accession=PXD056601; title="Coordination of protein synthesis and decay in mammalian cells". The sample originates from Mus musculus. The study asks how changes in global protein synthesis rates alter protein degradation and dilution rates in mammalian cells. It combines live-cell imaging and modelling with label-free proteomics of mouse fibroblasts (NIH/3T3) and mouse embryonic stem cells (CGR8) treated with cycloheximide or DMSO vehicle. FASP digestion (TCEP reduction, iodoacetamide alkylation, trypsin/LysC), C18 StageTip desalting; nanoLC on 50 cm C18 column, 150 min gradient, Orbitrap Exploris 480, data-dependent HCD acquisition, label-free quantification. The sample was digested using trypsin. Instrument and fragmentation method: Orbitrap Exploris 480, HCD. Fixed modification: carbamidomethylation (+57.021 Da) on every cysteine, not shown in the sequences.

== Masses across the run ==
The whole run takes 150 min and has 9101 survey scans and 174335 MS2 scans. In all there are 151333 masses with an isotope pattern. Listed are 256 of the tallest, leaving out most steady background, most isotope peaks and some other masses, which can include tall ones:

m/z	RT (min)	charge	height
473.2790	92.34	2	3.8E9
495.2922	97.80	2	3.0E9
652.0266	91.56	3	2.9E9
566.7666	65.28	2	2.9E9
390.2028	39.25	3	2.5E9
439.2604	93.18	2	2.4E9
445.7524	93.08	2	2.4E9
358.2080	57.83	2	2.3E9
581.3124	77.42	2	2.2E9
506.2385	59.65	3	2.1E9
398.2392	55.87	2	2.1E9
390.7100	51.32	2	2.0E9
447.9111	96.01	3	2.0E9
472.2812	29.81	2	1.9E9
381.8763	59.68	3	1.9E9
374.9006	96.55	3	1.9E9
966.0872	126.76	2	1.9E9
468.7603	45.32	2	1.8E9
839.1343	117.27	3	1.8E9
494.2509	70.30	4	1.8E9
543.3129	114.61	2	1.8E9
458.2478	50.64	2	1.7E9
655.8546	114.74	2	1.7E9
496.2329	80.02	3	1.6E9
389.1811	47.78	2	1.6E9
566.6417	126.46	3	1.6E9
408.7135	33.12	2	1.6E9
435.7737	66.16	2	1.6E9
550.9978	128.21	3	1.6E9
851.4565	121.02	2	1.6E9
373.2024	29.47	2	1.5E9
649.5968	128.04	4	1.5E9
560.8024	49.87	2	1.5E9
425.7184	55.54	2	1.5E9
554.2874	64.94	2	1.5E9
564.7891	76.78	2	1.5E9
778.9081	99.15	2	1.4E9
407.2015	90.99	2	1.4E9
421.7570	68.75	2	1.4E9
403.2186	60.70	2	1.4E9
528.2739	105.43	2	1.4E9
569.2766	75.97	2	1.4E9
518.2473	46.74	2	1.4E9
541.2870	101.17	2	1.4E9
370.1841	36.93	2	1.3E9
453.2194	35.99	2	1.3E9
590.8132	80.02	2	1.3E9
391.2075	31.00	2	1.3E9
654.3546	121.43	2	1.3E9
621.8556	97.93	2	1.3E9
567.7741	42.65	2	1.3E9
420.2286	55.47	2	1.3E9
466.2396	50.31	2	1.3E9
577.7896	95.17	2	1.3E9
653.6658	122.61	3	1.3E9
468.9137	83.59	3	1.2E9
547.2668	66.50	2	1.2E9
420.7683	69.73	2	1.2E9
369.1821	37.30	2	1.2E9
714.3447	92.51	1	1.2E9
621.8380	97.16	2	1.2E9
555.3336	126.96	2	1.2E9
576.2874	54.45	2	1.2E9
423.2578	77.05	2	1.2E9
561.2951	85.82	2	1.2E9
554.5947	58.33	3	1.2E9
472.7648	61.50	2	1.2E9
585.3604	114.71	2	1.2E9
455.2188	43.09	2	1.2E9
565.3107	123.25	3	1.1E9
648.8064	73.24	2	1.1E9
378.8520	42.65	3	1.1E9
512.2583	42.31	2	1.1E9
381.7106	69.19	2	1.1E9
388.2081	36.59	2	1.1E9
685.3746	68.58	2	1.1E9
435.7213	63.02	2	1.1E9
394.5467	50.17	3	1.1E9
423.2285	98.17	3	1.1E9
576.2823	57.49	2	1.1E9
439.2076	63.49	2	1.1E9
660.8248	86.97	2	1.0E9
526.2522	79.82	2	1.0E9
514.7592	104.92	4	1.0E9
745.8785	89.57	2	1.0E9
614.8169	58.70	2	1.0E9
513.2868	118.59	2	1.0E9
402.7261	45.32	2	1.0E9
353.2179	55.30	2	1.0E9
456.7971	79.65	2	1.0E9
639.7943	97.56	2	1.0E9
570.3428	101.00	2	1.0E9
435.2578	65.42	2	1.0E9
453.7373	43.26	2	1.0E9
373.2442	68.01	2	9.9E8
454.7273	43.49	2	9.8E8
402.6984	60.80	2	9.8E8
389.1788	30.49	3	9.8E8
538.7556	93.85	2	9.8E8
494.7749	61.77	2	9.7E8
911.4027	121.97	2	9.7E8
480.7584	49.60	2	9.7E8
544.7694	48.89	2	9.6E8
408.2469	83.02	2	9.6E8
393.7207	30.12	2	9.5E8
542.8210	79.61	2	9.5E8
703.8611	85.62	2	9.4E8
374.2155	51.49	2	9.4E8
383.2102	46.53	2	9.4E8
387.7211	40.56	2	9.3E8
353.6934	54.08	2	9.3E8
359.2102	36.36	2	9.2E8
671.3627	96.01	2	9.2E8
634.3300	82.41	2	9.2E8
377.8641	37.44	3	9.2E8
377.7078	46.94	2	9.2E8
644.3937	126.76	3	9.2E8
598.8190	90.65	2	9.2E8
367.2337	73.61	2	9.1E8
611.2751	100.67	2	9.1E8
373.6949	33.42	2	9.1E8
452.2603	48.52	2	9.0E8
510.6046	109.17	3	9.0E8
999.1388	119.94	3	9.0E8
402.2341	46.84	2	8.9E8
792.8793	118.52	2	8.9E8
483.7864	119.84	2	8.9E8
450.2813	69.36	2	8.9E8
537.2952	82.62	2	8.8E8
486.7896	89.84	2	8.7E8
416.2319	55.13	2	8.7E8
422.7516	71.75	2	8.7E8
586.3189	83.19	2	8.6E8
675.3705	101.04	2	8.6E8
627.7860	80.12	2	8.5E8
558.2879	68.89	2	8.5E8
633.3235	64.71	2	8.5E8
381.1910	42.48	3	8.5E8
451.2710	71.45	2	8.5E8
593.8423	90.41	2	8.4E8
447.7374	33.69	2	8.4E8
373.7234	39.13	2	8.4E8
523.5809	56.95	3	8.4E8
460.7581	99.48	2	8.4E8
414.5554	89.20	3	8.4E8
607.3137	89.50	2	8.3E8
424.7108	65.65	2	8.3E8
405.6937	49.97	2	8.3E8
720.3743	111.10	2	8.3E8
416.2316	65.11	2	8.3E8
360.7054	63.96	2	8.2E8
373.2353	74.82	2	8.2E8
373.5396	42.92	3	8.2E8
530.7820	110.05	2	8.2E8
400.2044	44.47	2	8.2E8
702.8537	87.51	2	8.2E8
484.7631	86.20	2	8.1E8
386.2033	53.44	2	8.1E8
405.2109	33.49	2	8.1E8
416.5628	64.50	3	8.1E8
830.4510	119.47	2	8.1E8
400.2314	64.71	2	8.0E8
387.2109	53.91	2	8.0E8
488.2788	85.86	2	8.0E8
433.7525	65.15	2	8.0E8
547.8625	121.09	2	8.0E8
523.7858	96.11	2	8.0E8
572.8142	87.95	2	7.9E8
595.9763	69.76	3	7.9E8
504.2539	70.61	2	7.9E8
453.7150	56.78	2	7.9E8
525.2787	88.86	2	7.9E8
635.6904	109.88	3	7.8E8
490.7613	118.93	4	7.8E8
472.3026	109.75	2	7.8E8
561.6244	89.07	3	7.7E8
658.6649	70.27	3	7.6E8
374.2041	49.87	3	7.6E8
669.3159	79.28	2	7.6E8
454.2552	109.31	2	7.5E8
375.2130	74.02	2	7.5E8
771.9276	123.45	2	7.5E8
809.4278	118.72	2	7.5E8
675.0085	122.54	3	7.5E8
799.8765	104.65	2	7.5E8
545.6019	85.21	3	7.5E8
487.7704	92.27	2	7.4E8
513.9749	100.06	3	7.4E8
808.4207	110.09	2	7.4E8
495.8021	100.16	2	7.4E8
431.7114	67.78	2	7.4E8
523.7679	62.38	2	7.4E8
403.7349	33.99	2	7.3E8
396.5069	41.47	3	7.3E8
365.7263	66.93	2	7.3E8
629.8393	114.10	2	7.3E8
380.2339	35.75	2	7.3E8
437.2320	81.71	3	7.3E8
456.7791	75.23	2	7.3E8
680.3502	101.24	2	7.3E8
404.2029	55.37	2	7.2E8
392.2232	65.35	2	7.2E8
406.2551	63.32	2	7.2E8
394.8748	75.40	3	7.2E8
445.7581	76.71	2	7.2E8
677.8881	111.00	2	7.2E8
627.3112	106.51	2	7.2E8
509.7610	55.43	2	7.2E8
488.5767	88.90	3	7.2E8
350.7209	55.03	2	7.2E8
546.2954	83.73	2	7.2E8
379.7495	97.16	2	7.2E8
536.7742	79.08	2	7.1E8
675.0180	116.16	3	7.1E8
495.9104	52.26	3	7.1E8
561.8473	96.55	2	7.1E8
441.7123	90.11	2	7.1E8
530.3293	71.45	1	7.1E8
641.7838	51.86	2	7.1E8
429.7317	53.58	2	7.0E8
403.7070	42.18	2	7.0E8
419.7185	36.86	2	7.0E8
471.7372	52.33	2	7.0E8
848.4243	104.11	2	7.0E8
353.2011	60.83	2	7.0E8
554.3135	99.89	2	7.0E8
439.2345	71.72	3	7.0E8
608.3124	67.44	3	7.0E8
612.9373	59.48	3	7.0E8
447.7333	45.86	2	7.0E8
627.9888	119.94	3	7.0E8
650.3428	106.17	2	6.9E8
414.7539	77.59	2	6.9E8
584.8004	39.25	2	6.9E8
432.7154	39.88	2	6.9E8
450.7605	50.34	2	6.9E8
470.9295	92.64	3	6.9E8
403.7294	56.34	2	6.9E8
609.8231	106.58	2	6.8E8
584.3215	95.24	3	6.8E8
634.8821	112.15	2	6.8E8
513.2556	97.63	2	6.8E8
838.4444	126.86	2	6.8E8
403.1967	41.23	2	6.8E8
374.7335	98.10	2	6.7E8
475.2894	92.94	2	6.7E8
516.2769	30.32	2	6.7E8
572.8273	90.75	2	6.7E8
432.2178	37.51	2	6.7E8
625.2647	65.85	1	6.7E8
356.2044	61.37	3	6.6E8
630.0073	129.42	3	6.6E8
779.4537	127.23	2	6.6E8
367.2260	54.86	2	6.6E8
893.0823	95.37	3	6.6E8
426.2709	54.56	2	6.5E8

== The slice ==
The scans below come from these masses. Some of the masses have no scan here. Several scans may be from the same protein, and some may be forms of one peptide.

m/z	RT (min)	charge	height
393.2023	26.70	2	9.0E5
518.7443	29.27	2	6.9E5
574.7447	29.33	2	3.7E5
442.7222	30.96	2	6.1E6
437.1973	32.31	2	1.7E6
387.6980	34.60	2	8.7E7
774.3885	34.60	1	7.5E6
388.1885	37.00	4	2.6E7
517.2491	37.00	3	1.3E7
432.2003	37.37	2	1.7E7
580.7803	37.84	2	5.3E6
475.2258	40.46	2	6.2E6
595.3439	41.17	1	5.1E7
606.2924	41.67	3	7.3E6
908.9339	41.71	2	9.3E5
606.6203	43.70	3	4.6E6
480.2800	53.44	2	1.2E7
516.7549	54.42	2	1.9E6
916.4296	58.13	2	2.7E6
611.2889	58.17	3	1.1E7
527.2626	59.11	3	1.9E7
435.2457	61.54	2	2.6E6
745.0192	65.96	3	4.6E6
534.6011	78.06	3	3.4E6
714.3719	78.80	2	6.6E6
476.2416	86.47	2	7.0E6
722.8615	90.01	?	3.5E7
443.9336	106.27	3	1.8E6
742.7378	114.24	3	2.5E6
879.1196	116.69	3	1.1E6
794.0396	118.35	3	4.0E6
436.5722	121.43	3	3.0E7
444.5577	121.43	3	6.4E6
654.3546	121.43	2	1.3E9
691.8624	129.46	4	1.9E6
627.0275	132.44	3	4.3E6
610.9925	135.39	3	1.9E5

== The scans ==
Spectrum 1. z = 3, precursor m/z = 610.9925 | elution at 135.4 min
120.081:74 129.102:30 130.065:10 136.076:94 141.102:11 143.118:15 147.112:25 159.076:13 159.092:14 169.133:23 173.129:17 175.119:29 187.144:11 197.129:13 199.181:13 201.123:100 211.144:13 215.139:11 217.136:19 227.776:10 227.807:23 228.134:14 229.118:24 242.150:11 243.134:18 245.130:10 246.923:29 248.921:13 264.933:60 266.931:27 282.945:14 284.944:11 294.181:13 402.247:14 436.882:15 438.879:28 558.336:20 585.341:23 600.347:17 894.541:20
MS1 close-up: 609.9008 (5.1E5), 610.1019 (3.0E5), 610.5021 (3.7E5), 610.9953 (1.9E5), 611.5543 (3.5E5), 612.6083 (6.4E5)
Fragment ions: none
Peptide call: not identified

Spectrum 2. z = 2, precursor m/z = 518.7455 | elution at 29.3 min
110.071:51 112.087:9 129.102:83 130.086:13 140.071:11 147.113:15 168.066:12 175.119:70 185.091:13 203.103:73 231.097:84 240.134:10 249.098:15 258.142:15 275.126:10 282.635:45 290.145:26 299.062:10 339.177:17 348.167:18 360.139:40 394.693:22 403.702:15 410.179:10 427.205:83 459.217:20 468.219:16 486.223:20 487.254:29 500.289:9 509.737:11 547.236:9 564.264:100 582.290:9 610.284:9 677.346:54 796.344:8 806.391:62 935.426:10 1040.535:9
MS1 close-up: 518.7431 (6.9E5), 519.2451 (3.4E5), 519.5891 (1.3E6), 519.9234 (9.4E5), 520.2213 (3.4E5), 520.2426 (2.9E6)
Fragment ions: 175.119: y1, 290.145: y2, 427.205: y3, 564.264: y4, 282.635: y4++, 677.346: y5, 339.177: y5++, 806.391: y6, 403.702: y6++, 935.426: y7, 468.219: y7++, 231.097: b2, 360.139: b3, 610.284: b5, 410.179: y3-NH3, 547.236: y4-NH3, 394.693: y6-H2O++, 459.217: y7-H2O++, 203.103: a2, 582.290: a5, 509.737: prec-H2O++, 275.126: HH internal, 110.071: immonium H, 112.087: immonium R-NH3
Peptide call: TEELHHDR
Chance of being right: 0.99
Source protein: Endothelial differentiation-related factor 1 (Edf1, Q9JMG1)

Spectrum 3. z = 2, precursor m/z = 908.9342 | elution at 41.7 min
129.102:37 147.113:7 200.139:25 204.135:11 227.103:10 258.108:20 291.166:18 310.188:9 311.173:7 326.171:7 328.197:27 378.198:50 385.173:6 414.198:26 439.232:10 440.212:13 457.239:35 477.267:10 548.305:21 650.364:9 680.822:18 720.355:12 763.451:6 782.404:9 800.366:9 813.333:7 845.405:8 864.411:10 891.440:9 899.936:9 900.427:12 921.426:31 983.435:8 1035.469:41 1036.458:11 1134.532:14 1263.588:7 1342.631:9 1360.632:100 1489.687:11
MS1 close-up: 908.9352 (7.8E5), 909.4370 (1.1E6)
Fragment ions: 147.113: y1, 204.135: y2, 291.166: y3, 378.198: y4, 477.267: y5, 548.305: y6, 720.355: y8, 864.411: y10, 921.426: y11, 1035.469: y12, 1134.532: y13, 1263.588: y14, 1360.632: y15, 680.822: y15++, 1489.687: y16, 200.139: b2, 328.197: b3, 457.239: b4, 782.404: b7, 129.102: y1-H2O, 1342.631: y15-H2O, 800.366: y17-H2O++, 310.188: b3-H2O, 311.173: b3-NH3, 439.232: b4-H2O, 440.212: b4-NH3, 899.936: prec-H2O++, 900.427: prec-NH3++, 227.103: EP internal, 258.108: QE internal, 326.171: PEV internal
Peptide call: AKQEPEVNGGSGDAVSSGK
Chance of being right: 0.99
Source protein: Nuclear autoantigenic sperm protein (Nasp, Q99MD9)

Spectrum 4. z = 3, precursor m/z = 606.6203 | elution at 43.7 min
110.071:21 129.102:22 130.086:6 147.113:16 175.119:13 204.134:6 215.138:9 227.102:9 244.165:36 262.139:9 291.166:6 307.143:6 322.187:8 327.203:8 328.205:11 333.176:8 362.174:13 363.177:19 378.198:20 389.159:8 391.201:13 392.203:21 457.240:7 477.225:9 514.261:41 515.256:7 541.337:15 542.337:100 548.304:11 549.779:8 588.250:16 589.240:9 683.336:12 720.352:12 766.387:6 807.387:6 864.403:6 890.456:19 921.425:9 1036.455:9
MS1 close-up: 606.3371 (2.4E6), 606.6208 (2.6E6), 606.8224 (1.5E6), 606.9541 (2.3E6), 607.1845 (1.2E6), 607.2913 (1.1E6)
Relative to scan 3, this peptide measures about 0.99 Da heavier. Shared peaks include that scan's y1, y2, y3, y4, y6, y8, y10 and y11. Shifted by that mass: that scan's y12 to 1036.455.
Fragment ions: 147.113: y1, 204.134: y2, 291.166: y3, 378.198: y4, 548.304: y6, 720.352: y8, 807.387: y9, 864.403: y10, 921.425: y11, 1036.455: y12, 457.240: b4, 683.336: b6, 129.102: y1-H2O, 130.086: y1-NH3
Peptide call: AKQEPEVN[Deamidated]GGSGDAVSSGK
Chance of being right: 0.98
Source protein: Nuclear autoantigenic sperm protein (Nasp, Q99MD9)

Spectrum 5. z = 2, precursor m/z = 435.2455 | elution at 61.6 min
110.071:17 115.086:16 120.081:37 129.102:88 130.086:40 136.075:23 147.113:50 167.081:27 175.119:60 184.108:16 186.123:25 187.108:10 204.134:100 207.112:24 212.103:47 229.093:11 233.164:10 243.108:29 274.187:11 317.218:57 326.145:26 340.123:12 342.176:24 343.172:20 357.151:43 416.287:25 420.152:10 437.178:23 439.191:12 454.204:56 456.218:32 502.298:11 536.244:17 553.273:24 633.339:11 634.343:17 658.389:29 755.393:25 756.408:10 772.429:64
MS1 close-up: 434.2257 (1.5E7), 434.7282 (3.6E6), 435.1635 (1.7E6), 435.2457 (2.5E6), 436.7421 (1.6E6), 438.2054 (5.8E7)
Fragment ions: 147.113: y1, 204.134: y2, 317.218: y3, 416.287: y4, 658.389: y6, 772.429: y7, 212.103: b2, 326.145: b3, 454.204: b4, 553.273: b5, 129.102: y1-H2O, 130.086: y1-NH3, 186.123: y2-H2O, 187.108: y2-NH3, 437.178: b4-NH3, 536.244: b5-NH3, 184.108: a2, 229.093: NN internal, 243.108: NQ internal, 342.176: NQV internal, 357.151: NNQ internal, 456.218: NNQV internal
Peptide call: PNNQVLGK
Chance of being right: 0.99
Source protein: Endothelial differentiation-related factor 1 (Edf1, Q9JMG1)

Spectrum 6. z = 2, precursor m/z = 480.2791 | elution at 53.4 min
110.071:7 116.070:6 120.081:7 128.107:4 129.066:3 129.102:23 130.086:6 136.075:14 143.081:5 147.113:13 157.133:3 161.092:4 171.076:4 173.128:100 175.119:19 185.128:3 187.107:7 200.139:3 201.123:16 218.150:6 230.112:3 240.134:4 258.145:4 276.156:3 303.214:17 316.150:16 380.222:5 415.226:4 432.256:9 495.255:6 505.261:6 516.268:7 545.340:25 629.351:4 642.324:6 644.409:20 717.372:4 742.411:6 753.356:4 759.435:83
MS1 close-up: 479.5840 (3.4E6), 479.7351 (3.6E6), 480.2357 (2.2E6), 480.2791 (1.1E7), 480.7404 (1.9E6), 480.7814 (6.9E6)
Fragment ions: 175.119: y1, 303.214: y2, 432.256: y3, 545.340: y4, 644.409: y5, 759.435: y6, 380.222: y6++, 201.123: b2, 316.150: b3, 742.411: y6-NH3, 173.128: a2, 240.134: EK-H2O internal, 258.145: EK internal
Peptide call: SIDVIEKR
Chance of being right: 0.99
Source protein: Nuclear autoantigenic sperm protein (Nasp, Q99MD9)

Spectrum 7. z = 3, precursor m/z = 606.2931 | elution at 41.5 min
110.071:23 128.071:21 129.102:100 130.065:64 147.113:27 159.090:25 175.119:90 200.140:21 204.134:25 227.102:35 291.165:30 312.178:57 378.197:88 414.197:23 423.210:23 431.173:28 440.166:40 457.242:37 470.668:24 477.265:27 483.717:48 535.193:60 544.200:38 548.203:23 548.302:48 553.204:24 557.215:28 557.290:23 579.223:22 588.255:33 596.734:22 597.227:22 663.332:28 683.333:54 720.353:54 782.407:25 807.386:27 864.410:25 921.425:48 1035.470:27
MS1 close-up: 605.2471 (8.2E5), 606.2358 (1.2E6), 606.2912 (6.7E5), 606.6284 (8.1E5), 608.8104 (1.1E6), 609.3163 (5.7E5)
Same neutral mass as scan 3, in a different charge state and at about the same time. Recurring here: scan 3's y3, y4, y5, y6, y8, y10, y11 and y12.
Fragment ions: 147.113: y1, 204.134: y2, 291.165: y3, 378.197: y4, 477.265: y5, 548.302: y6, 663.332: y7, 720.353: y8, 807.386: y9, 864.410: y10, 921.425: y11, 1035.470: y12, 200.140: b2, 457.242: b4, 683.333: b6, 782.407: b7, 129.102: y1-H2O
Peptide call: AKQEPEVNGGSGDAVSSGK
Chance of being right: 0.99
Source protein: Nuclear autoantigenic sperm protein (Nasp, Q99MD9)

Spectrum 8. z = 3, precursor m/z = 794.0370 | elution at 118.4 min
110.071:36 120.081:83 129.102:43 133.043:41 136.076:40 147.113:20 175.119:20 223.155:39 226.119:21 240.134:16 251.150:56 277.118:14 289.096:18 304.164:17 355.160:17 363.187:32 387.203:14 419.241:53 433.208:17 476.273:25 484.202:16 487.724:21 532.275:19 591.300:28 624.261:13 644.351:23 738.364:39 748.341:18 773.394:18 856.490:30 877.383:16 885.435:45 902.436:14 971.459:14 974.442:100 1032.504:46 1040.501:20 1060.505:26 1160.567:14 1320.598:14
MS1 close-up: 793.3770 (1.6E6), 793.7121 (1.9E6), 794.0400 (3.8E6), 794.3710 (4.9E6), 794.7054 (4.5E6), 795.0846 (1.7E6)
Fragment ions: 147.113: y1, 363.187: y3, 476.273: y4, 591.300: y5, 738.364: y6, 885.435: y7, 1032.504: y8, 1160.567: y9, 1320.598: y10, 251.150: b2, 419.241: b4, 644.351: b6, 773.394: b7, 387.203: b7++, 902.436: b8, 1060.505: b10, 748.341: b13++, 129.102: y1-H2O, 971.459: b9-H2O, 223.155: a2, 226.119: PQ internal, 289.096: CQ internal, 355.160: PQE internal, 484.202: PQEE internal, 110.071: immonium H, 120.081: immonium F, 133.043: immonium C(cam)
Peptide call: HIPAPQEESACQFFFDLSEK
Chance of being right: 0.99
Source protein: CWF19-like protein 1 (Cwf19l1, Q8CI33)

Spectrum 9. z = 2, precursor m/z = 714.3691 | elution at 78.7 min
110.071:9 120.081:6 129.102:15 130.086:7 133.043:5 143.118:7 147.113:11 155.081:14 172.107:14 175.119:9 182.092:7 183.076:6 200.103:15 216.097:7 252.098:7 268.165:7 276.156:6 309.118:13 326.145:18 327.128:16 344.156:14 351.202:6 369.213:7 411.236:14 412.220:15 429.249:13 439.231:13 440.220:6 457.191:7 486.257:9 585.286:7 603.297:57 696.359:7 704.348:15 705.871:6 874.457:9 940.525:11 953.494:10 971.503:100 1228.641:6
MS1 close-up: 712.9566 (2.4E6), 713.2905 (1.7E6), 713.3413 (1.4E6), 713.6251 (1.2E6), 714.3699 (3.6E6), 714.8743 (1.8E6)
Fragment ions: 147.113: y1, 276.156: y2, 603.297: y5, 704.348: y6, 874.457: y8, 971.503: y9, 486.257: y9++, 1228.641: y12, 200.103: b2, 344.156: b4, 129.102: y1-H2O, 130.086: y1-NH3, 585.286: y5-H2O, 953.494: y9-H2O, 182.092: b2-H2O, 183.076: b2-NH3, 326.145: b4-H2O, 327.128: b4-NH3, 439.231: b5-H2O, 172.107: a2, 155.081: PG internal, 216.097: ASG internal, 268.165: GIP internal, 369.213: PGLT internal, 457.191: PTEE internal
Peptide call: QASGIPGLTPTEEK
Chance of being right: 0.99
Source protein: Cytochrome P450 20A1 (Cyp20a1, Q8BKE6)

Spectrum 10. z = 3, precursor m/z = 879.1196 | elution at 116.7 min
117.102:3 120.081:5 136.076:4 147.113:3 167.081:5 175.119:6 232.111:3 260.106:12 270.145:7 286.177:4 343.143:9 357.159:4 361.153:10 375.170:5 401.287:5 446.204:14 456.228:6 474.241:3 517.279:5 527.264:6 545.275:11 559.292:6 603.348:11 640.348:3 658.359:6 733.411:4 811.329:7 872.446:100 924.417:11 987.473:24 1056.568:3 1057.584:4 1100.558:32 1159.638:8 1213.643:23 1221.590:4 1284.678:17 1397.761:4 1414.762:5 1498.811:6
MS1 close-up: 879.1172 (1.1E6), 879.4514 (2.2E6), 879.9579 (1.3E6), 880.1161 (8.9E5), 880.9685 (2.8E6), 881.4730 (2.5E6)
Fragment ions: 147.113: y1, 733.411: y7, 1159.638: y11, 1414.762: y14, 1056.568: y21++, 811.329: b8, 924.417: b9, 1221.590: b12, 1213.643: y12-NH3
Peptide call: HSGNQTGQ[Deamidated]LPSLPSAPMVVGDSTILK
Chance of being right: 0.50
Runners-up: HSGN[Deamidated]QTGQLPSLPSAPMVVGDSTILK (0.20); HSGNQ[Deamidated]TGQLPSLPSAPMVVGDSTILK (0.15)
Source protein: Peptide-N(4)-(N-acetyl-beta-glucosaminyl)asparagine amidase (Ngly1, Q9JI78)

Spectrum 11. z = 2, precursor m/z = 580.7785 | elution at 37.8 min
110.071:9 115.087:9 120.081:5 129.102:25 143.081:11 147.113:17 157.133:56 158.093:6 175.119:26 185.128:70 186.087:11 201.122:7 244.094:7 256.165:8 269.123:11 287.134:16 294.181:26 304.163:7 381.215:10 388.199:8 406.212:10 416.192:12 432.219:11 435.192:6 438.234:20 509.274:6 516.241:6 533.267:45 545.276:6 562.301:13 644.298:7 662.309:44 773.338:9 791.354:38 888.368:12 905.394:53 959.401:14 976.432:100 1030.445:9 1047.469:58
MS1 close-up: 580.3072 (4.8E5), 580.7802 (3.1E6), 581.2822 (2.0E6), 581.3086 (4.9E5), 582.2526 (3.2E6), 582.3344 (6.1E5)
Fragment ions: 175.119: y1, 304.163: y2, 432.219: y3, 533.267: y4, 662.309: y5, 791.354: y6, 905.394: y7, 976.432: y8, 1047.469: y9, 185.128: b2, 256.165: b3, 158.093: y1-NH3, 287.134: y2-NH3, 516.241: y4-NH3, 644.298: y5-H2O, 773.338: y6-H2O, 888.368: y7-NH3, 959.401: y8-NH3, 1030.445: y9-NH3, 157.133: a2, 115.087: AA-CO internal, 143.081: AA internal, 186.087: AN internal, 244.094: NE internal
Peptide call: IAANEETQER
Chance of being right: 0.99
Source protein: a variant or close relative of Nuclear autoantigenic sperm protein (Nasp, Q99MD9)

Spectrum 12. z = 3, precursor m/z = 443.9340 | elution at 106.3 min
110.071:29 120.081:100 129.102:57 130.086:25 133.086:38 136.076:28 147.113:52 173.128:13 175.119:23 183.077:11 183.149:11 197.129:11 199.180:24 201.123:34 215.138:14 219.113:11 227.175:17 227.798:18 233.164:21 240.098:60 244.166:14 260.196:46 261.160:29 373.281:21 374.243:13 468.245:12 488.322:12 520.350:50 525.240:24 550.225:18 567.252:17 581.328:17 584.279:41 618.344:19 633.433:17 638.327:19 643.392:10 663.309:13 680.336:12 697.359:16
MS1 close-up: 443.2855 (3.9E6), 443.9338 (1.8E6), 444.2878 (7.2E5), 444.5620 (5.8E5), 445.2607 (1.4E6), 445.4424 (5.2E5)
Fragment ions: 147.113: y1, 260.196: y2, 373.281: y3, 520.350: y4, 633.433: y5, 584.279: b5, 697.359: b6, 129.102: y1-H2O, 130.086: y1-NH3, 219.113: b4-H2O++, 567.252: b5-NH3, 680.336: b6-NH3, 199.180: II-CO internal, 227.175: II internal, 233.164: IF-CO internal, 261.160: IF internal, 374.243: IIF internal, 120.081: immonium F
Peptide call: NSRPEIIFLLK
Chance of being right: 0.99
Source protein: Sister chromatid cohesion protein DCC1 (DSCC1, Q14AI0)

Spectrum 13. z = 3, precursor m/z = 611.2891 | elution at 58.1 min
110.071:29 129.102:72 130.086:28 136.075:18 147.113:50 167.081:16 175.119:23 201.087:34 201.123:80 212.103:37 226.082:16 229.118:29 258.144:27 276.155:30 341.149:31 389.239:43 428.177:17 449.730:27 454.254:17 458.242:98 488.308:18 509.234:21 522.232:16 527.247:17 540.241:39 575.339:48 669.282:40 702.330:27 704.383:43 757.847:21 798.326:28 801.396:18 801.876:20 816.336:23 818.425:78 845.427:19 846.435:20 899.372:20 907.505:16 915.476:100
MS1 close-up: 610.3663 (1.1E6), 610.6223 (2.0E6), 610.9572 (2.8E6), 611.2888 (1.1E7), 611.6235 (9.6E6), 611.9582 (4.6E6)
Fragment ions: 147.113: y1, 276.155: y2, 389.239: y3, 488.308: y4, 575.339: y5, 704.383: y6, 818.425: y7, 915.476: y8, 458.242: y8++, 816.336: b7, 129.102: y1-H2O, 130.086: y1-NH3, 258.144: y2-H2O, 801.396: y7-NH3, 449.730: y8-NH3++, 226.082: b2-H2O, 540.241: b5-H2O, 669.282: b6-H2O, 798.326: b7-H2O, 899.372: b8-H2O, 201.087: AE internal, 212.103: PN internal, 428.177: PNES internal, 527.247: PNESV internal
Peptide call: ENDKAEETPNESVLEK
Chance of being right: 0.99
Source protein: Nuclear autoantigenic sperm protein (Nasp, Q99MD9)

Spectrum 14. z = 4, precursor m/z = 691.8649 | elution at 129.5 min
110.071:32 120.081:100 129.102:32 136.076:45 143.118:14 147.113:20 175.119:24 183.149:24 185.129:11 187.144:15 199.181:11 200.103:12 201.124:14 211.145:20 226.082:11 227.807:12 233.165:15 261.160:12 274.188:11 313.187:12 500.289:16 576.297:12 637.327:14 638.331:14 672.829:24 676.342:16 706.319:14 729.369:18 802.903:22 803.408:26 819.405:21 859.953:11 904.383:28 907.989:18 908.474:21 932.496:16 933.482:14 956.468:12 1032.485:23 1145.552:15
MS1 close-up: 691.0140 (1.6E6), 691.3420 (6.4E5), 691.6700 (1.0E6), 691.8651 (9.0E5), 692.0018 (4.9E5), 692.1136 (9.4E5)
Fragment ions: 175.119: y1, 274.188: y2, 500.289: y4, 904.383: y7, 1032.485: y8, 1145.552: y9, 672.829: y11++, 729.369: y12++, 802.903: y13++, 907.989: y15++, 226.082: b2-H2O, 706.319: b6-H2O, 819.405: b7-H2O, 932.496: b8-H2O, 933.482: b8-NH3, 183.149: LP-CO internal, 185.129: LA internal, 200.103: AQ internal, 211.145: LP internal, 233.165: LF-CO internal, 261.160: LF internal, 313.187: LAQ internal, 110.071: immonium H, 120.081: immonium F, 803.408: y13++ isotope
Peptide call: ENTIEHLLPLFLAQLKDECPEVR
Chance of being right: 0.90
Source protein: Serine/threonine-protein phosphatase 2A 65 kDa regulatory subunit A beta isoform (Ppp2r1b, Q7TNP2)

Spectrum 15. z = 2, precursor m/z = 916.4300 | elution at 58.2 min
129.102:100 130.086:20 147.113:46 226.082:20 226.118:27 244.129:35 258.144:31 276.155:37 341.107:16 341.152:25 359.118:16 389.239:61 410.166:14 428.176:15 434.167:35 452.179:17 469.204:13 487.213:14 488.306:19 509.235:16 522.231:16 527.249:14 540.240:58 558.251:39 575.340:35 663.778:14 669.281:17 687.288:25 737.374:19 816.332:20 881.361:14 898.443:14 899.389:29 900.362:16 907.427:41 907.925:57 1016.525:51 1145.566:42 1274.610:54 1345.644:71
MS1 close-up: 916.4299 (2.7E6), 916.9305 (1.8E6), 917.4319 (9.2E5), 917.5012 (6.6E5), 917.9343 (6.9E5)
The same neutral mass as scan 13, in a different charge state and at about the same time. Shared peaks include scan 13's b7, y1, y2, y3, y4 and y5.
Fragment ions: 147.113: y1, 276.155: y2, 389.239: y3, 488.306: y4, 575.340: y5, 1016.525: y9, 1145.566: y10, 1274.610: y11, 1345.644: y12, 737.374: y13++, 359.118: b3, 487.213: b4, 558.251: b5, 687.288: b6, 816.332: b7, 129.102: y1-H2O, 130.086: y1-NH3, 258.144: y2-H2O, 898.443: y8-NH3, 226.082: b2-H2O, 341.107: b3-H2O, 469.204: b4-H2O, 540.240: b5-H2O, 669.281: b6-H2O, 900.362: b8-NH3, 663.778: b12-H2O++, 907.427: prec-H2O++, 907.925: prec-NH3++, 244.129: DK internal, 428.176: PNES internal
Peptide call: ENDKAEETPNESVLEK
Chance of being right: 0.99
Source protein: Nuclear autoantigenic sperm protein (Nasp, Q99MD9)

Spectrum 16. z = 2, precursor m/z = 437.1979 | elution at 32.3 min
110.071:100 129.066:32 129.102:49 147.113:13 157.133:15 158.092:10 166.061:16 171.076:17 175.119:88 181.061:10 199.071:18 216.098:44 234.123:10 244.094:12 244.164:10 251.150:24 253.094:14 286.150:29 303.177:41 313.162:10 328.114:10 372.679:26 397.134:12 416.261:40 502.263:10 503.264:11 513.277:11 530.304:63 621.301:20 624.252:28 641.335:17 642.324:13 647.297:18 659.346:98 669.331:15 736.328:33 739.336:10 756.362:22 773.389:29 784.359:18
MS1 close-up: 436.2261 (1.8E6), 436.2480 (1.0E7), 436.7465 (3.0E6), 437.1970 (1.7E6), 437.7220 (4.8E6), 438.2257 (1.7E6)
Fragment ions: 175.119: y1, 621.301: y5, 736.328: y6, 253.094: b2, 158.092: y1-NH3, 110.071: immonium H
Peptide call: HDEVMSR
Chance of being right: 0.95
Source protein: Peptide-N(4)-(N-acetyl-beta-glucosaminyl)asparagine amidase (Ngly1, Q9JI78)

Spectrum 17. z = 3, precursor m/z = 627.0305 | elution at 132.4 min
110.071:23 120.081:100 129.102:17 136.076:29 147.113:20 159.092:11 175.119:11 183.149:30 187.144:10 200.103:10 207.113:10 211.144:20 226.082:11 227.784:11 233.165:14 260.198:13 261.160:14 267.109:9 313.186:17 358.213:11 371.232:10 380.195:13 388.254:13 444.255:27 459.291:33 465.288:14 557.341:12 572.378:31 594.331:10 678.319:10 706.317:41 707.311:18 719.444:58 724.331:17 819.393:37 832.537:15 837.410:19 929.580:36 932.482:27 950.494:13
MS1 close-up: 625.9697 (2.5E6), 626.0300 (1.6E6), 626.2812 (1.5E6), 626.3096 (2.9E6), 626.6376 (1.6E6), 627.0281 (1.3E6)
Fragment ions: 147.113: y1, 260.198: y2, 388.254: y3, 459.291: y4, 572.378: y5, 719.444: y6, 832.537: y7, 929.580: y8, 465.288: y8++, 724.331: b6, 837.410: b7, 950.494: b8, 129.102: y1-H2O, 371.232: y3-NH3, 226.082: b2-H2O, 706.317: b6-H2O, 707.311: b6-NH3, 819.393: b7-H2O, 932.482: b8-H2O, 183.149: LP-CO internal, 200.103: AQ internal, 211.144: LP internal, 233.165: LF-CO internal, 261.160: LF internal, 267.109: EH internal, 313.186: LAQ internal, 358.213: PLF internal, 380.195: IEH internal, 110.071: immonium H, 120.081: immonium F
Peptide call: ENTIEHLLPLFLAQLK
Chance of being right: 0.99
Source protein: Serine/threonine-protein phosphatase 2A 65 kDa regulatory subunit A beta isoform (Ppp2r1b, Q7TNP2)

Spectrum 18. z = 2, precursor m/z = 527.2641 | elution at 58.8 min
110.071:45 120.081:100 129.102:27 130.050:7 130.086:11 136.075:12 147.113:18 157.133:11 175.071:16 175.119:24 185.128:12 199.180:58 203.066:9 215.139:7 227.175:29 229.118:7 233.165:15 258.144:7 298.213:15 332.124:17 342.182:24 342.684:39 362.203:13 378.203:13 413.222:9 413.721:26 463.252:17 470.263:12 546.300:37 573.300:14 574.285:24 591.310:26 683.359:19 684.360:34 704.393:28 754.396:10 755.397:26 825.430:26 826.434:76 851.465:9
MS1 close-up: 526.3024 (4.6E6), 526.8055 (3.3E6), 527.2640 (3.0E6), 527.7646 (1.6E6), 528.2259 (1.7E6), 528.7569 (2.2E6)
Fragment ions: 147.113: y1, 362.203: y3, 463.252: y4, 591.310: y5, 704.393: y6, 851.465: y7, 203.066: b2, 129.102: y1-H2O, 130.086: y1-NH3, 258.144: y2-NH3, 573.300: y5-H2O, 574.285: y5-NH3, 332.124: b3-H2O, 175.071: a2, 120.081: immonium F
Peptide call: DSFIQTSQK
Chance of being right: 0.99
Source protein: Protein S100-A11 (S100a11, P50543)

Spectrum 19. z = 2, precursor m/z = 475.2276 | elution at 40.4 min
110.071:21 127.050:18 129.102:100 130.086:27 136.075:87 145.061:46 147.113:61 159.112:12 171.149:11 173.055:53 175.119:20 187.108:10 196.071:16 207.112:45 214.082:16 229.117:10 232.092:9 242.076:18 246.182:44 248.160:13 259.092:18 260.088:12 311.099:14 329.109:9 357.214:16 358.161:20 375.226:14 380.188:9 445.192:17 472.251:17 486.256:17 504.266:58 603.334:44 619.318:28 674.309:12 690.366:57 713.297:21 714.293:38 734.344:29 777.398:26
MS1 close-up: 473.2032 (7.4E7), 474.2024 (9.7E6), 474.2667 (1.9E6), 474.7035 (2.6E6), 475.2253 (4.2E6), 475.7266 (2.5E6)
Fragment ions: 147.113: y1, 246.182: y2, 375.226: y3, 504.266: y4, 603.334: y5, 690.366: y6, 777.398: y7, 173.055: b2, 260.088: b3, 129.102: y1-H2O, 130.086: y1-NH3, 357.214: y3-H2O, 486.256: y4-H2O, 242.076: b3-H2O, 329.109: b4-H2O, 145.061: a2, 232.092: a3, 159.112: SV-CO internal, 187.108: SV internal, 229.117: VE internal, 259.092: EE internal, 358.161: VEE internal, 445.192: SVEE internal
Peptide call: DGSSVEEVK
Chance of being right: 0.99
Source protein: Nuclear autoantigenic sperm protein (Nasp, Q99MD9)

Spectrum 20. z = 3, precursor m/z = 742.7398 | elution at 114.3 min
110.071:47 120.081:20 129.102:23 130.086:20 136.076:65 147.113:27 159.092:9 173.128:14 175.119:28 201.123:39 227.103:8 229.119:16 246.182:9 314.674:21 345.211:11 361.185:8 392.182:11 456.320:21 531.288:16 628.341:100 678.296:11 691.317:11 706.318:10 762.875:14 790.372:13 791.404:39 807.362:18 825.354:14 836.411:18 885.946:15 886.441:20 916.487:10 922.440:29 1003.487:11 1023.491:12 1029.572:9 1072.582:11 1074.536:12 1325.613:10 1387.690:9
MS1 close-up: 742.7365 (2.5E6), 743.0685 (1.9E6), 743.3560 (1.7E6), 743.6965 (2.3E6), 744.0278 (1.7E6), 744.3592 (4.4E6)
Fragment ions: 147.113: y1, 246.182: y2, 456.320: y4, 706.318: b6, 807.362: b7, 1003.487: b9, 1387.690: b13, 762.875: b14++, 836.411: b15++, 885.946: b16++, 129.102: y1-H2O, 130.086: y1-NH3, 110.071: immonium H, 120.081: immonium F, 886.441: b16++ isotope
Peptide call: [Gln->pyro-Glu]-QISQEHTPVALEAHFVPLVK
Chance of being right: 0.90
Source protein: Serine/threonine-protein phosphatase 2A 65 kDa regulatory subunit A beta isoform (Ppp2r1b, Q7TNP2)
Another precursor seems to contribute: DLYANNVLSGGTTMYPGIADR (3+, m/z 743.36): 175.119: y1, 229.119: b2, 361.185: y3, 392.182: b3, 531.288: y5, 628.341: y6, 790.372: b7, 791.404: y7, 1023.491: y9, 1325.613: y13

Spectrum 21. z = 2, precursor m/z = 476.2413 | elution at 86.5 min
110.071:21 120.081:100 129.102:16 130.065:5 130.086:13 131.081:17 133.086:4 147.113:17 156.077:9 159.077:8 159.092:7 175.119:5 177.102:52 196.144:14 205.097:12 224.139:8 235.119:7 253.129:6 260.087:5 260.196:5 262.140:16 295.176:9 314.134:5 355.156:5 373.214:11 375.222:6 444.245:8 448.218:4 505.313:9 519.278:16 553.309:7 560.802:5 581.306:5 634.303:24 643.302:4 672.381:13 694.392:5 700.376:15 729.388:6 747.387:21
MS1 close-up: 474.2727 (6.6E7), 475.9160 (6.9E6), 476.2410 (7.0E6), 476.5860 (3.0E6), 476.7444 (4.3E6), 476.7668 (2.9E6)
Fragment ions: 147.113: y1, 262.140: y2, 375.222: y3, 519.278: y5, 634.303: y6, 747.387: y7, 205.097: b2, 129.102: y1-H2O, 130.086: y1-NH3, 444.245: y4-H2O, 177.102: a2, 260.087: DGS internal, 120.081: immonium F
Peptide call: GFLDGSLDK
Chance of being right: 0.99
Source protein: Cytochrome P450 20A1 (Cyp20a1, Q8BKE6)

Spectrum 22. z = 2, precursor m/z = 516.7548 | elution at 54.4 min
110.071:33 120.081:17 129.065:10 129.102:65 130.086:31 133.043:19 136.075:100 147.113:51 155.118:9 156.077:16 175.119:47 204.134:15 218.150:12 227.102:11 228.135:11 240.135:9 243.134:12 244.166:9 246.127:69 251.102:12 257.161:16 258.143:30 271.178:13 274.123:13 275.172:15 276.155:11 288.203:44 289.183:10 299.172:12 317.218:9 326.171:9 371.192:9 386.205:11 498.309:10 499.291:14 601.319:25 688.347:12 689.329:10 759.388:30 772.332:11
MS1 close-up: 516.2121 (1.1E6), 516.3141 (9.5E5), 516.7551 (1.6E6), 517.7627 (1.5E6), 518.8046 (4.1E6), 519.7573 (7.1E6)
Fragment ions: 147.113: y1, 276.155: y2, 601.319: y5, 688.347: y6, 759.388: y7, 274.123: b2, 129.102: y1-H2O, 130.086: y1-NH3, 258.143: y2-H2O, 371.192: y7-H2O++, 133.043: a1, 246.127: a2, 326.171: PEV internal
Peptide call: CLASPEVEK
Chance of being right: 0.99
Source protein: CWF19-like protein 1 (Cwf19l1, Q8CI33)

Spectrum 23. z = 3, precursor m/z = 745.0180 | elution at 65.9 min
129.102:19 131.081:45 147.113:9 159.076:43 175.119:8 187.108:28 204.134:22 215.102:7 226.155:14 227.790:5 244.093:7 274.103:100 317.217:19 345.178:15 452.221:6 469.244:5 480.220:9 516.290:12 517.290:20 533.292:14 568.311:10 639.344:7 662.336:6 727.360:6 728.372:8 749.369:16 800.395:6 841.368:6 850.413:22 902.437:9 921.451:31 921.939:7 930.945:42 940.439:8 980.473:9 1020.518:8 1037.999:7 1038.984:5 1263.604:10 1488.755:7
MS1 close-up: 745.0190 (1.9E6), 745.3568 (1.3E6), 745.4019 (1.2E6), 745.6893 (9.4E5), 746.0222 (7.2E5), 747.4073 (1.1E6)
Fragment ions: 147.113: y1, 204.134: y2, 317.217: y3, 533.292: y5, 662.336: y6, 749.369: y7, 850.413: y8, 921.451: y9, 1020.518: y10, 1263.604: y12, 1488.755: y14, 902.437: y17++, 930.945: y18++, 980.473: y19++, 1037.999: y20++, 159.076: b2, 274.103: b3, 129.102: y1-H2O, 187.108: y2-NH3, 452.221: y9-H2O++, 800.395: y15-H2O++, 921.939: y18-H2O++, 131.081: a2, 215.102: DV internal, 226.155: PK internal, 244.093: DQ internal, 469.244: PKDQ internal, 568.311: PKDQV internal, 639.344: PKDQVA internal
Peptide call: SADVGGEEPKDQVATSESELGK
Chance of being right: 0.99
Source protein: Nuclear autoantigenic sperm protein (Nasp, Q99MD9)

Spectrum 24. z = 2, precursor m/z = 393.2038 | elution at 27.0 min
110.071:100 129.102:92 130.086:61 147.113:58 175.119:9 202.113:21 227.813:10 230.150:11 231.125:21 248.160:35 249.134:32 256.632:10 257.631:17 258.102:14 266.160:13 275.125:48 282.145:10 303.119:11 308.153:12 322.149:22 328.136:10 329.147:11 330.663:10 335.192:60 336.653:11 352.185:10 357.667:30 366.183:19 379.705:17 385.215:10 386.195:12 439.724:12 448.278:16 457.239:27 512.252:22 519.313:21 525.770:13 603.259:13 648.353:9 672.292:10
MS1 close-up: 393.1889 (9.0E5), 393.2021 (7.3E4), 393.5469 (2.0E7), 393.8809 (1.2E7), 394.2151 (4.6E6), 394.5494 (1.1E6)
Fragment ions: none
Peptide call: no reliable match

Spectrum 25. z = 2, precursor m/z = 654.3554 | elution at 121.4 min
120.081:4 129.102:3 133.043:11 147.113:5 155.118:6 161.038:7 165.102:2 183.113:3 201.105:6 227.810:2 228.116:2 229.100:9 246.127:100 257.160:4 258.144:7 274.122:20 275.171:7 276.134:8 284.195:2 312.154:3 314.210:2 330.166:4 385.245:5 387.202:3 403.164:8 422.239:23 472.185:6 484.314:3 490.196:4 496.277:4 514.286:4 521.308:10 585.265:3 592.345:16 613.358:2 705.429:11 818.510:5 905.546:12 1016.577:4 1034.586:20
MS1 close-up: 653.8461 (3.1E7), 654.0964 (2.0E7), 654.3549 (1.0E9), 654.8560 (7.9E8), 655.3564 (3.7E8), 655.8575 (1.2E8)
Fragment ions: 147.113: y1, 275.171: y2, 422.239: y3, 521.308: y4, 592.345: y5, 705.429: y6, 818.510: y7, 905.546: y8, 1034.586: y9, 274.122: b2, 403.164: b3, 490.196: b4, 129.102: y1-H2O, 257.160: y2-H2O, 258.144: y2-NH3, 1016.577: y9-H2O, 472.185: b4-H2O, 585.265: b5-H2O, 133.043: a1, 246.127: a2, 276.134: FQ internal, 284.195: IAV internal, 312.154: IES-H2O internal, 330.166: IES internal, 385.245: SLIA internal, 120.081: immonium F
Peptide call: CIESLIAVFQK
Chance of being right: 0.99
Source protein: Protein S100-A11 (S100a11, P50543)

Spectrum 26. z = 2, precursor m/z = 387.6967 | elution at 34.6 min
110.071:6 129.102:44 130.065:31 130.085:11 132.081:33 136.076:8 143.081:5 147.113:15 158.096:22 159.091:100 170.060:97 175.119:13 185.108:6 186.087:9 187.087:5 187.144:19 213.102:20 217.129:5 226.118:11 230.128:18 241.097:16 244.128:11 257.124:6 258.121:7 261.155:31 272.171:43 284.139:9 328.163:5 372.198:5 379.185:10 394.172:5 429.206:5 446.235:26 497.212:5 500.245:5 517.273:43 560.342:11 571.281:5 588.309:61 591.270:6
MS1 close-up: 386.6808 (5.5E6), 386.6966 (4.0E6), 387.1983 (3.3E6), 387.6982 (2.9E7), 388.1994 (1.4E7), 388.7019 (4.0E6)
Fragment ions: 147.113: y1, 261.155: y2, 446.235: y4, 517.273: y5, 588.309: y6, 258.121: b2, 129.102: y1-H2O, 130.085: y1-NH3, 244.128: y2-NH3, 429.206: y4-NH3, 500.245: y5-NH3, 571.281: y6-NH3, 497.212: b5-NH3, 230.128: a2, 379.185: prec-NH3++, 143.081: AA internal, 186.087: GQ internal, 257.124: AGQ internal, 328.163: AAGQ internal, 159.091: immonium W
Peptide call: WAAGQNK
Chance of being right: 0.99
Source protein: Endothelial differentiation-related factor 1 (Edf1, Q9JMG1)

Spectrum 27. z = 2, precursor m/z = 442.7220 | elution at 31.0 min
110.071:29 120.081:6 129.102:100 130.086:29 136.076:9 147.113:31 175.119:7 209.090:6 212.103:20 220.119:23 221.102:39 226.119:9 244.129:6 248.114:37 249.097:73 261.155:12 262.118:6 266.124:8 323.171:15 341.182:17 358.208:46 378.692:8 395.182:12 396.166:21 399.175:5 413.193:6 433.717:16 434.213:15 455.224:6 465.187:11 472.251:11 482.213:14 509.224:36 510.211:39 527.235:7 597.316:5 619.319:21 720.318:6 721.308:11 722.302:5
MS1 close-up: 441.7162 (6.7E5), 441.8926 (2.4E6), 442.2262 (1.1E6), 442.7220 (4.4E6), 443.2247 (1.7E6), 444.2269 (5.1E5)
Fragment ions: 147.113: y1, 261.155: y2, 358.208: y3, 472.251: y4, 619.319: y5, 378.692: y6++, 266.124: b2, 413.193: b3, 527.235: b4, 129.102: y1-H2O, 130.086: y1-NH3, 244.129: y2-NH3, 341.182: y3-NH3, 455.224: y4-NH3, 248.114: b2-H2O, 249.097: b2-NH3, 395.182: b3-H2O, 396.166: b3-NH3, 509.224: b4-H2O, 510.211: b4-NH3, 720.318: b6-H2O, 721.308: b6-NH3, 433.717: prec-H2O++, 434.213: prec-NH3++, 212.103: NP internal, 262.118: FN internal, 399.175: HFN internal, 110.071: immonium H, 120.081: immonium F
Peptide call: QHFNPNK
Chance of being right: 0.99
Source protein: Cytochrome P450 20A1 (Cyp20a1, Q8BKE6)

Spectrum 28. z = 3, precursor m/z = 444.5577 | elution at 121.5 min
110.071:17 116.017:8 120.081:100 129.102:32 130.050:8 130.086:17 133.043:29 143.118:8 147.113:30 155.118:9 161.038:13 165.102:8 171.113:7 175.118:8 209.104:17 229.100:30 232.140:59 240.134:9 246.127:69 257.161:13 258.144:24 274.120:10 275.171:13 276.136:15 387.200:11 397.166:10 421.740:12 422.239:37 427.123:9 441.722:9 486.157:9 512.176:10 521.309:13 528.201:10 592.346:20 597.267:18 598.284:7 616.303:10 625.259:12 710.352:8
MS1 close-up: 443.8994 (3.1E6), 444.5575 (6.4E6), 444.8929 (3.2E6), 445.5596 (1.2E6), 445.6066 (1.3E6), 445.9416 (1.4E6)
Against scan 25, this peptide measures about 23.96 Da heavier. The peaks in common include that scan's b2, y1, y2, y3, y4 and y5. Moved by the same mass: scan 25's b3 to 427.123.
Fragment ions: 147.113: y1, 275.171: y2, 422.239: y3, 521.309: y4, 592.346: y5, 274.120: b2, 427.123: b3, 129.102: y1-H2O, 130.086: y1-NH3, 257.161: y2-H2O, 258.144: y2-NH3, 133.043: a1, 246.127: a2, 143.118: AV-CO internal, 171.113: AV internal, 276.136: FQ internal, 120.081: immonium F
Peptide call: CIESLIAVFQK + an aluminium ion in place of three protons (+23.958 Da) (site open)
Chance of being right: 0.90
Source protein: Protein S100-A11 (S100a11, P50543)

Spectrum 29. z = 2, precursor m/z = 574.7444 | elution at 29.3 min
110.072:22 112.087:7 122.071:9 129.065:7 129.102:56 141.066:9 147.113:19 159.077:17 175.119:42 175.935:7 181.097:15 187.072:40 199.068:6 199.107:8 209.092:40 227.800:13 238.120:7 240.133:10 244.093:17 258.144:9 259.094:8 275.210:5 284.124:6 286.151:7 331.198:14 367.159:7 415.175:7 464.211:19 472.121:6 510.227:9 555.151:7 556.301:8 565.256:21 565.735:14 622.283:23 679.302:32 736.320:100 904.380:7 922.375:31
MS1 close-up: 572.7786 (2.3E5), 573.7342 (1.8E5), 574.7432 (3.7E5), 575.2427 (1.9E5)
Fragment ions: 175.119: y1, 464.211: y4, 565.256: y5, 622.283: y6, 679.302: y7, 736.320: y8, 922.375: y10, 510.227: y11++, 284.124: b3, 904.380: y10-H2O, 209.092: b2-H2O, 199.107: a2, 565.735: prec-H2O++, 141.066: GT-H2O internal, 159.077: GT internal, 187.072: GE internal, 244.093: GEG internal, 112.087: immonium R-NH3
Peptide call: EPGEGGGTSSDR
Chance of being right: 0.99
Source protein: Rab11 family-interacting protein 1 (Rab11fip1, Q9D620)

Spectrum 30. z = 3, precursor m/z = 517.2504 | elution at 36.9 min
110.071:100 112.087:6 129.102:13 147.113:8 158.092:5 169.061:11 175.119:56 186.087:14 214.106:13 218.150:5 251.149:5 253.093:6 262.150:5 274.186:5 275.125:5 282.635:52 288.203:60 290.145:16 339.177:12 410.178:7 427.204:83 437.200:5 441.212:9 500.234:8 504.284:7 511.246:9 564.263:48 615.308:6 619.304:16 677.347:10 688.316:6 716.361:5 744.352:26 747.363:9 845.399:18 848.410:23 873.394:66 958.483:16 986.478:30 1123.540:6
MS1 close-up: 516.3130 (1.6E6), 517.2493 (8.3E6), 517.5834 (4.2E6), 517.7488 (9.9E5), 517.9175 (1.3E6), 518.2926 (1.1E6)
Against scan 2, the neutral mass is about 513.25 Da heavier. Recurring here: that scan's y1, y2, y3, y4, y4++, y5 and y5++. Moved by the same mass: scan 2's b2 to 744.352 (b6 here), b3 to 873.394 (b7 here), b5 to 1123.540 (b9 here).
Fragment ions: 175.119: y1, 290.145: y2, 427.204: y3, 214.106: y3++, 564.263: y4, 282.635: y4++, 677.347: y5, 339.177: y5++, 441.212: y10+++, 615.308: b5, 744.352: b6, 873.394: b7, 437.200: b7++, 986.478: b8, 1123.540: b9, 688.316: b11++, 158.092: y1-NH3, 410.178: y3-NH3, 716.361: a6, 845.399: a7, 958.483: a8, 511.246: prec-H2O+++, 251.149: LH internal, 253.093: HD internal, 275.125: HH internal, 110.071: immonium H, 112.087: immonium R-NH3
Peptide call: LDRETEELHHDR
Chance of being right: 0.99
Source protein: Endothelial differentiation-related factor 1 (Edf1, Q9JMG1)

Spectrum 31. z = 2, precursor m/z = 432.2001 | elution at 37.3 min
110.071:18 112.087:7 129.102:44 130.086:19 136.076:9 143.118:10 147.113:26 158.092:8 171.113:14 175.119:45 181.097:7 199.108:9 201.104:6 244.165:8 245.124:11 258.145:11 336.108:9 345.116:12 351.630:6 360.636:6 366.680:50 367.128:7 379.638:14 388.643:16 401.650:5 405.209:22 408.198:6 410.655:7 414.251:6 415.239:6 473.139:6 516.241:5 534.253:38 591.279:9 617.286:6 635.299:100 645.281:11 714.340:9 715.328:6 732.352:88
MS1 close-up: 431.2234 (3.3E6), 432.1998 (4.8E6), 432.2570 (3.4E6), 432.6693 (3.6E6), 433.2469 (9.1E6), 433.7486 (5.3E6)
Fragment ions: 175.119: y1, 405.209: y3, 534.253: y4, 635.299: y5, 732.352: y6, 366.680: y6++, 158.092: y1-NH3, 516.241: y4-H2O, 617.286: y5-H2O, 714.340: y6-H2O, 715.328: y6-NH3, 201.104: a2, 171.113: PT-CO internal, 181.097: PT-H2O internal, 199.108: PT internal, 112.087: immonium R-NH3
Peptide call: MPTETER
Chance of being right: 0.99
Source protein: Protein S100-A11 (S100a11, P50543)

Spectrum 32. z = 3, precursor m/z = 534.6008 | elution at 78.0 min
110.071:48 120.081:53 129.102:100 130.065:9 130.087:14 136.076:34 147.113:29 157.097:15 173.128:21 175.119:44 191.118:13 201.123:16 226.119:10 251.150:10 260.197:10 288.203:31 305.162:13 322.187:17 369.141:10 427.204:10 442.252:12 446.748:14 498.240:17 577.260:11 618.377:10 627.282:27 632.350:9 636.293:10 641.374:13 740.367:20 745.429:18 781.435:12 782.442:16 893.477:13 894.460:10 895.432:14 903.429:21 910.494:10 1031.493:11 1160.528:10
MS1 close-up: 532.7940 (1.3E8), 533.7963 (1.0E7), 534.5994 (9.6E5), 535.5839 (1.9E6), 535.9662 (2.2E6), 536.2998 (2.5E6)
Fragment ions: 175.119: y1, 427.204: y3, 498.240: y4, 627.282: y5, 740.367: y6, 903.429: y7, 1031.493: y8, 1160.528: y9, 201.123: b2, 173.128: a2, 110.071: immonium H, 136.076: immonium Y
Peptide call: LSLQEQYLEAHDR
Chance of being right: 0.99
Source protein: Nuclear autoantigenic sperm protein (Nasp, Q99MD9)

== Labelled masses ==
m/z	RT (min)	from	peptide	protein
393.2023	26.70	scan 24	no label	-
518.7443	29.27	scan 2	TEELHHDR	Edf1
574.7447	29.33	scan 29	EPGEGGGTSSDR	Rab11fip1
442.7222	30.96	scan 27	QHFNPNK	Cyp20a1
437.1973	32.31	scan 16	HDEVMSR	Ngly1
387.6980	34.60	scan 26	WAAGQNK	Edf1
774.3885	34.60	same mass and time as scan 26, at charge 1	WAAGQNK	Edf1
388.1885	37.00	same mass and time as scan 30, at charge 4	LDRETEELHHDR	Edf1
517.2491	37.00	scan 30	LDRETEELHHDR	Edf1
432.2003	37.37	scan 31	MPTETER	S100a11
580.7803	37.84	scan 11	IAANEETQER	a variant or close relative of Nasp
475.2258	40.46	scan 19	DGSSVEEVK	Nasp
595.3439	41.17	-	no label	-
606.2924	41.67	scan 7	AKQEPEVNGGSGDAVSSGK	Nasp
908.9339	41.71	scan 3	AKQEPEVNGGSGDAVSSGK	Nasp
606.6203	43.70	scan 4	AKQEPEVN[Deamidated]GGSGDAVSSGK	Nasp
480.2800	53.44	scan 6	SIDVIEKR	Nasp
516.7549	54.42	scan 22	CLASPEVEK	Cwf19l1
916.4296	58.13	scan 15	ENDKAEETPNESVLEK	Nasp
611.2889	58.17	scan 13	ENDKAEETPNESVLEK	Nasp
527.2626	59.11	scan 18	DSFIQTSQK	S100a11
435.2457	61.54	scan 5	PNNQVLGK	Edf1
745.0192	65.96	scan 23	SADVGGEEPKDQVATSESELGK	Nasp
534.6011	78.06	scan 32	LSLQEQYLEAHDR	Nasp
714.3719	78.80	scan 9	QASGIPGLTPTEEK	Cyp20a1
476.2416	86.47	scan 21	GFLDGSLDK	Cyp20a1
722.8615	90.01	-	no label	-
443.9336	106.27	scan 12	NSRPEIIFLLK	DSCC1
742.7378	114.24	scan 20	[Gln->pyro-Glu]-QISQEHTPVALEAHFVPLVK	Ppp2r1b
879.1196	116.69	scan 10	HSGNQTGQ[Deamidated]LPSLPSAPMVVGDSTILK (site uncertain)	Ngly1
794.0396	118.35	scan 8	HIPAPQEESACQFFFDLSEK	Cwf19l1
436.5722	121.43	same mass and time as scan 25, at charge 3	CIESLIAVFQK	S100a11
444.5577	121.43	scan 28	CIESLIAVFQK with an aluminium ion in place of three protons (+23.958 Da) (unlocalised)	S100a11
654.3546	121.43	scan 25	CIESLIAVFQK	S100a11
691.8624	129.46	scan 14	ENTIEHLLPLFLAQLKDECPEVR	Ppp2r1b
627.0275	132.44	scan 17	ENTIEHLLPLFLAQLK	Ppp2r1b
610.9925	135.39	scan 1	no label	-

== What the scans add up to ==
- Scans 2, 5, 26 and 30: 4 peptides of Endothelial differentiation-related factor 1 (Edf1, Q9JMG1). These scans cover residues 44-50, 61-72 and 116-123 of its 148 residues.
- Scans 3, 4, 6, 7, 11, 13, 15, 19, 23 and 32: 7 peptides of Nuclear autoantigenic sperm protein (Nasp, Q99MD9) or of its close relatives.
- Scans 8 and 22: 2 peptides of CWF19-like protein 1 (Cwf19l1, Q8CI33). These scans cover residues 278-297 and 330-338 of its 537 residues.
- Scans 9, 21 and 27: 3 peptides of Cytochrome P450 20A1 (Cyp20a1, Q8BKE6). These scans cover residues 28-41, 89-95 and 208-216 of its 462 residues.
- Scans 10 and 16: 2 peptides of Peptide-N(4)-(N-acetyl-beta-glucosaminyl)asparagine amidase (Ngly1, Q9JI78). These scans cover residues 145-170 and 392-398 of its 651 residues.
- Scans 14, 17 and 20: 3 peptides of Serine/threonine-protein phosphatase 2A 65 kDa regulatory subunit A beta isoform (Ppp2r1b, Q7TNP2). These scans cover residues 126-145 and 371-393 of its 601 residues.
- Scans 18, 25, 28 and 31: 3 peptides of Protein S100-A11 (S100a11, P50543). These scans cover residues 1-18 and 88-96 of its 98 residues.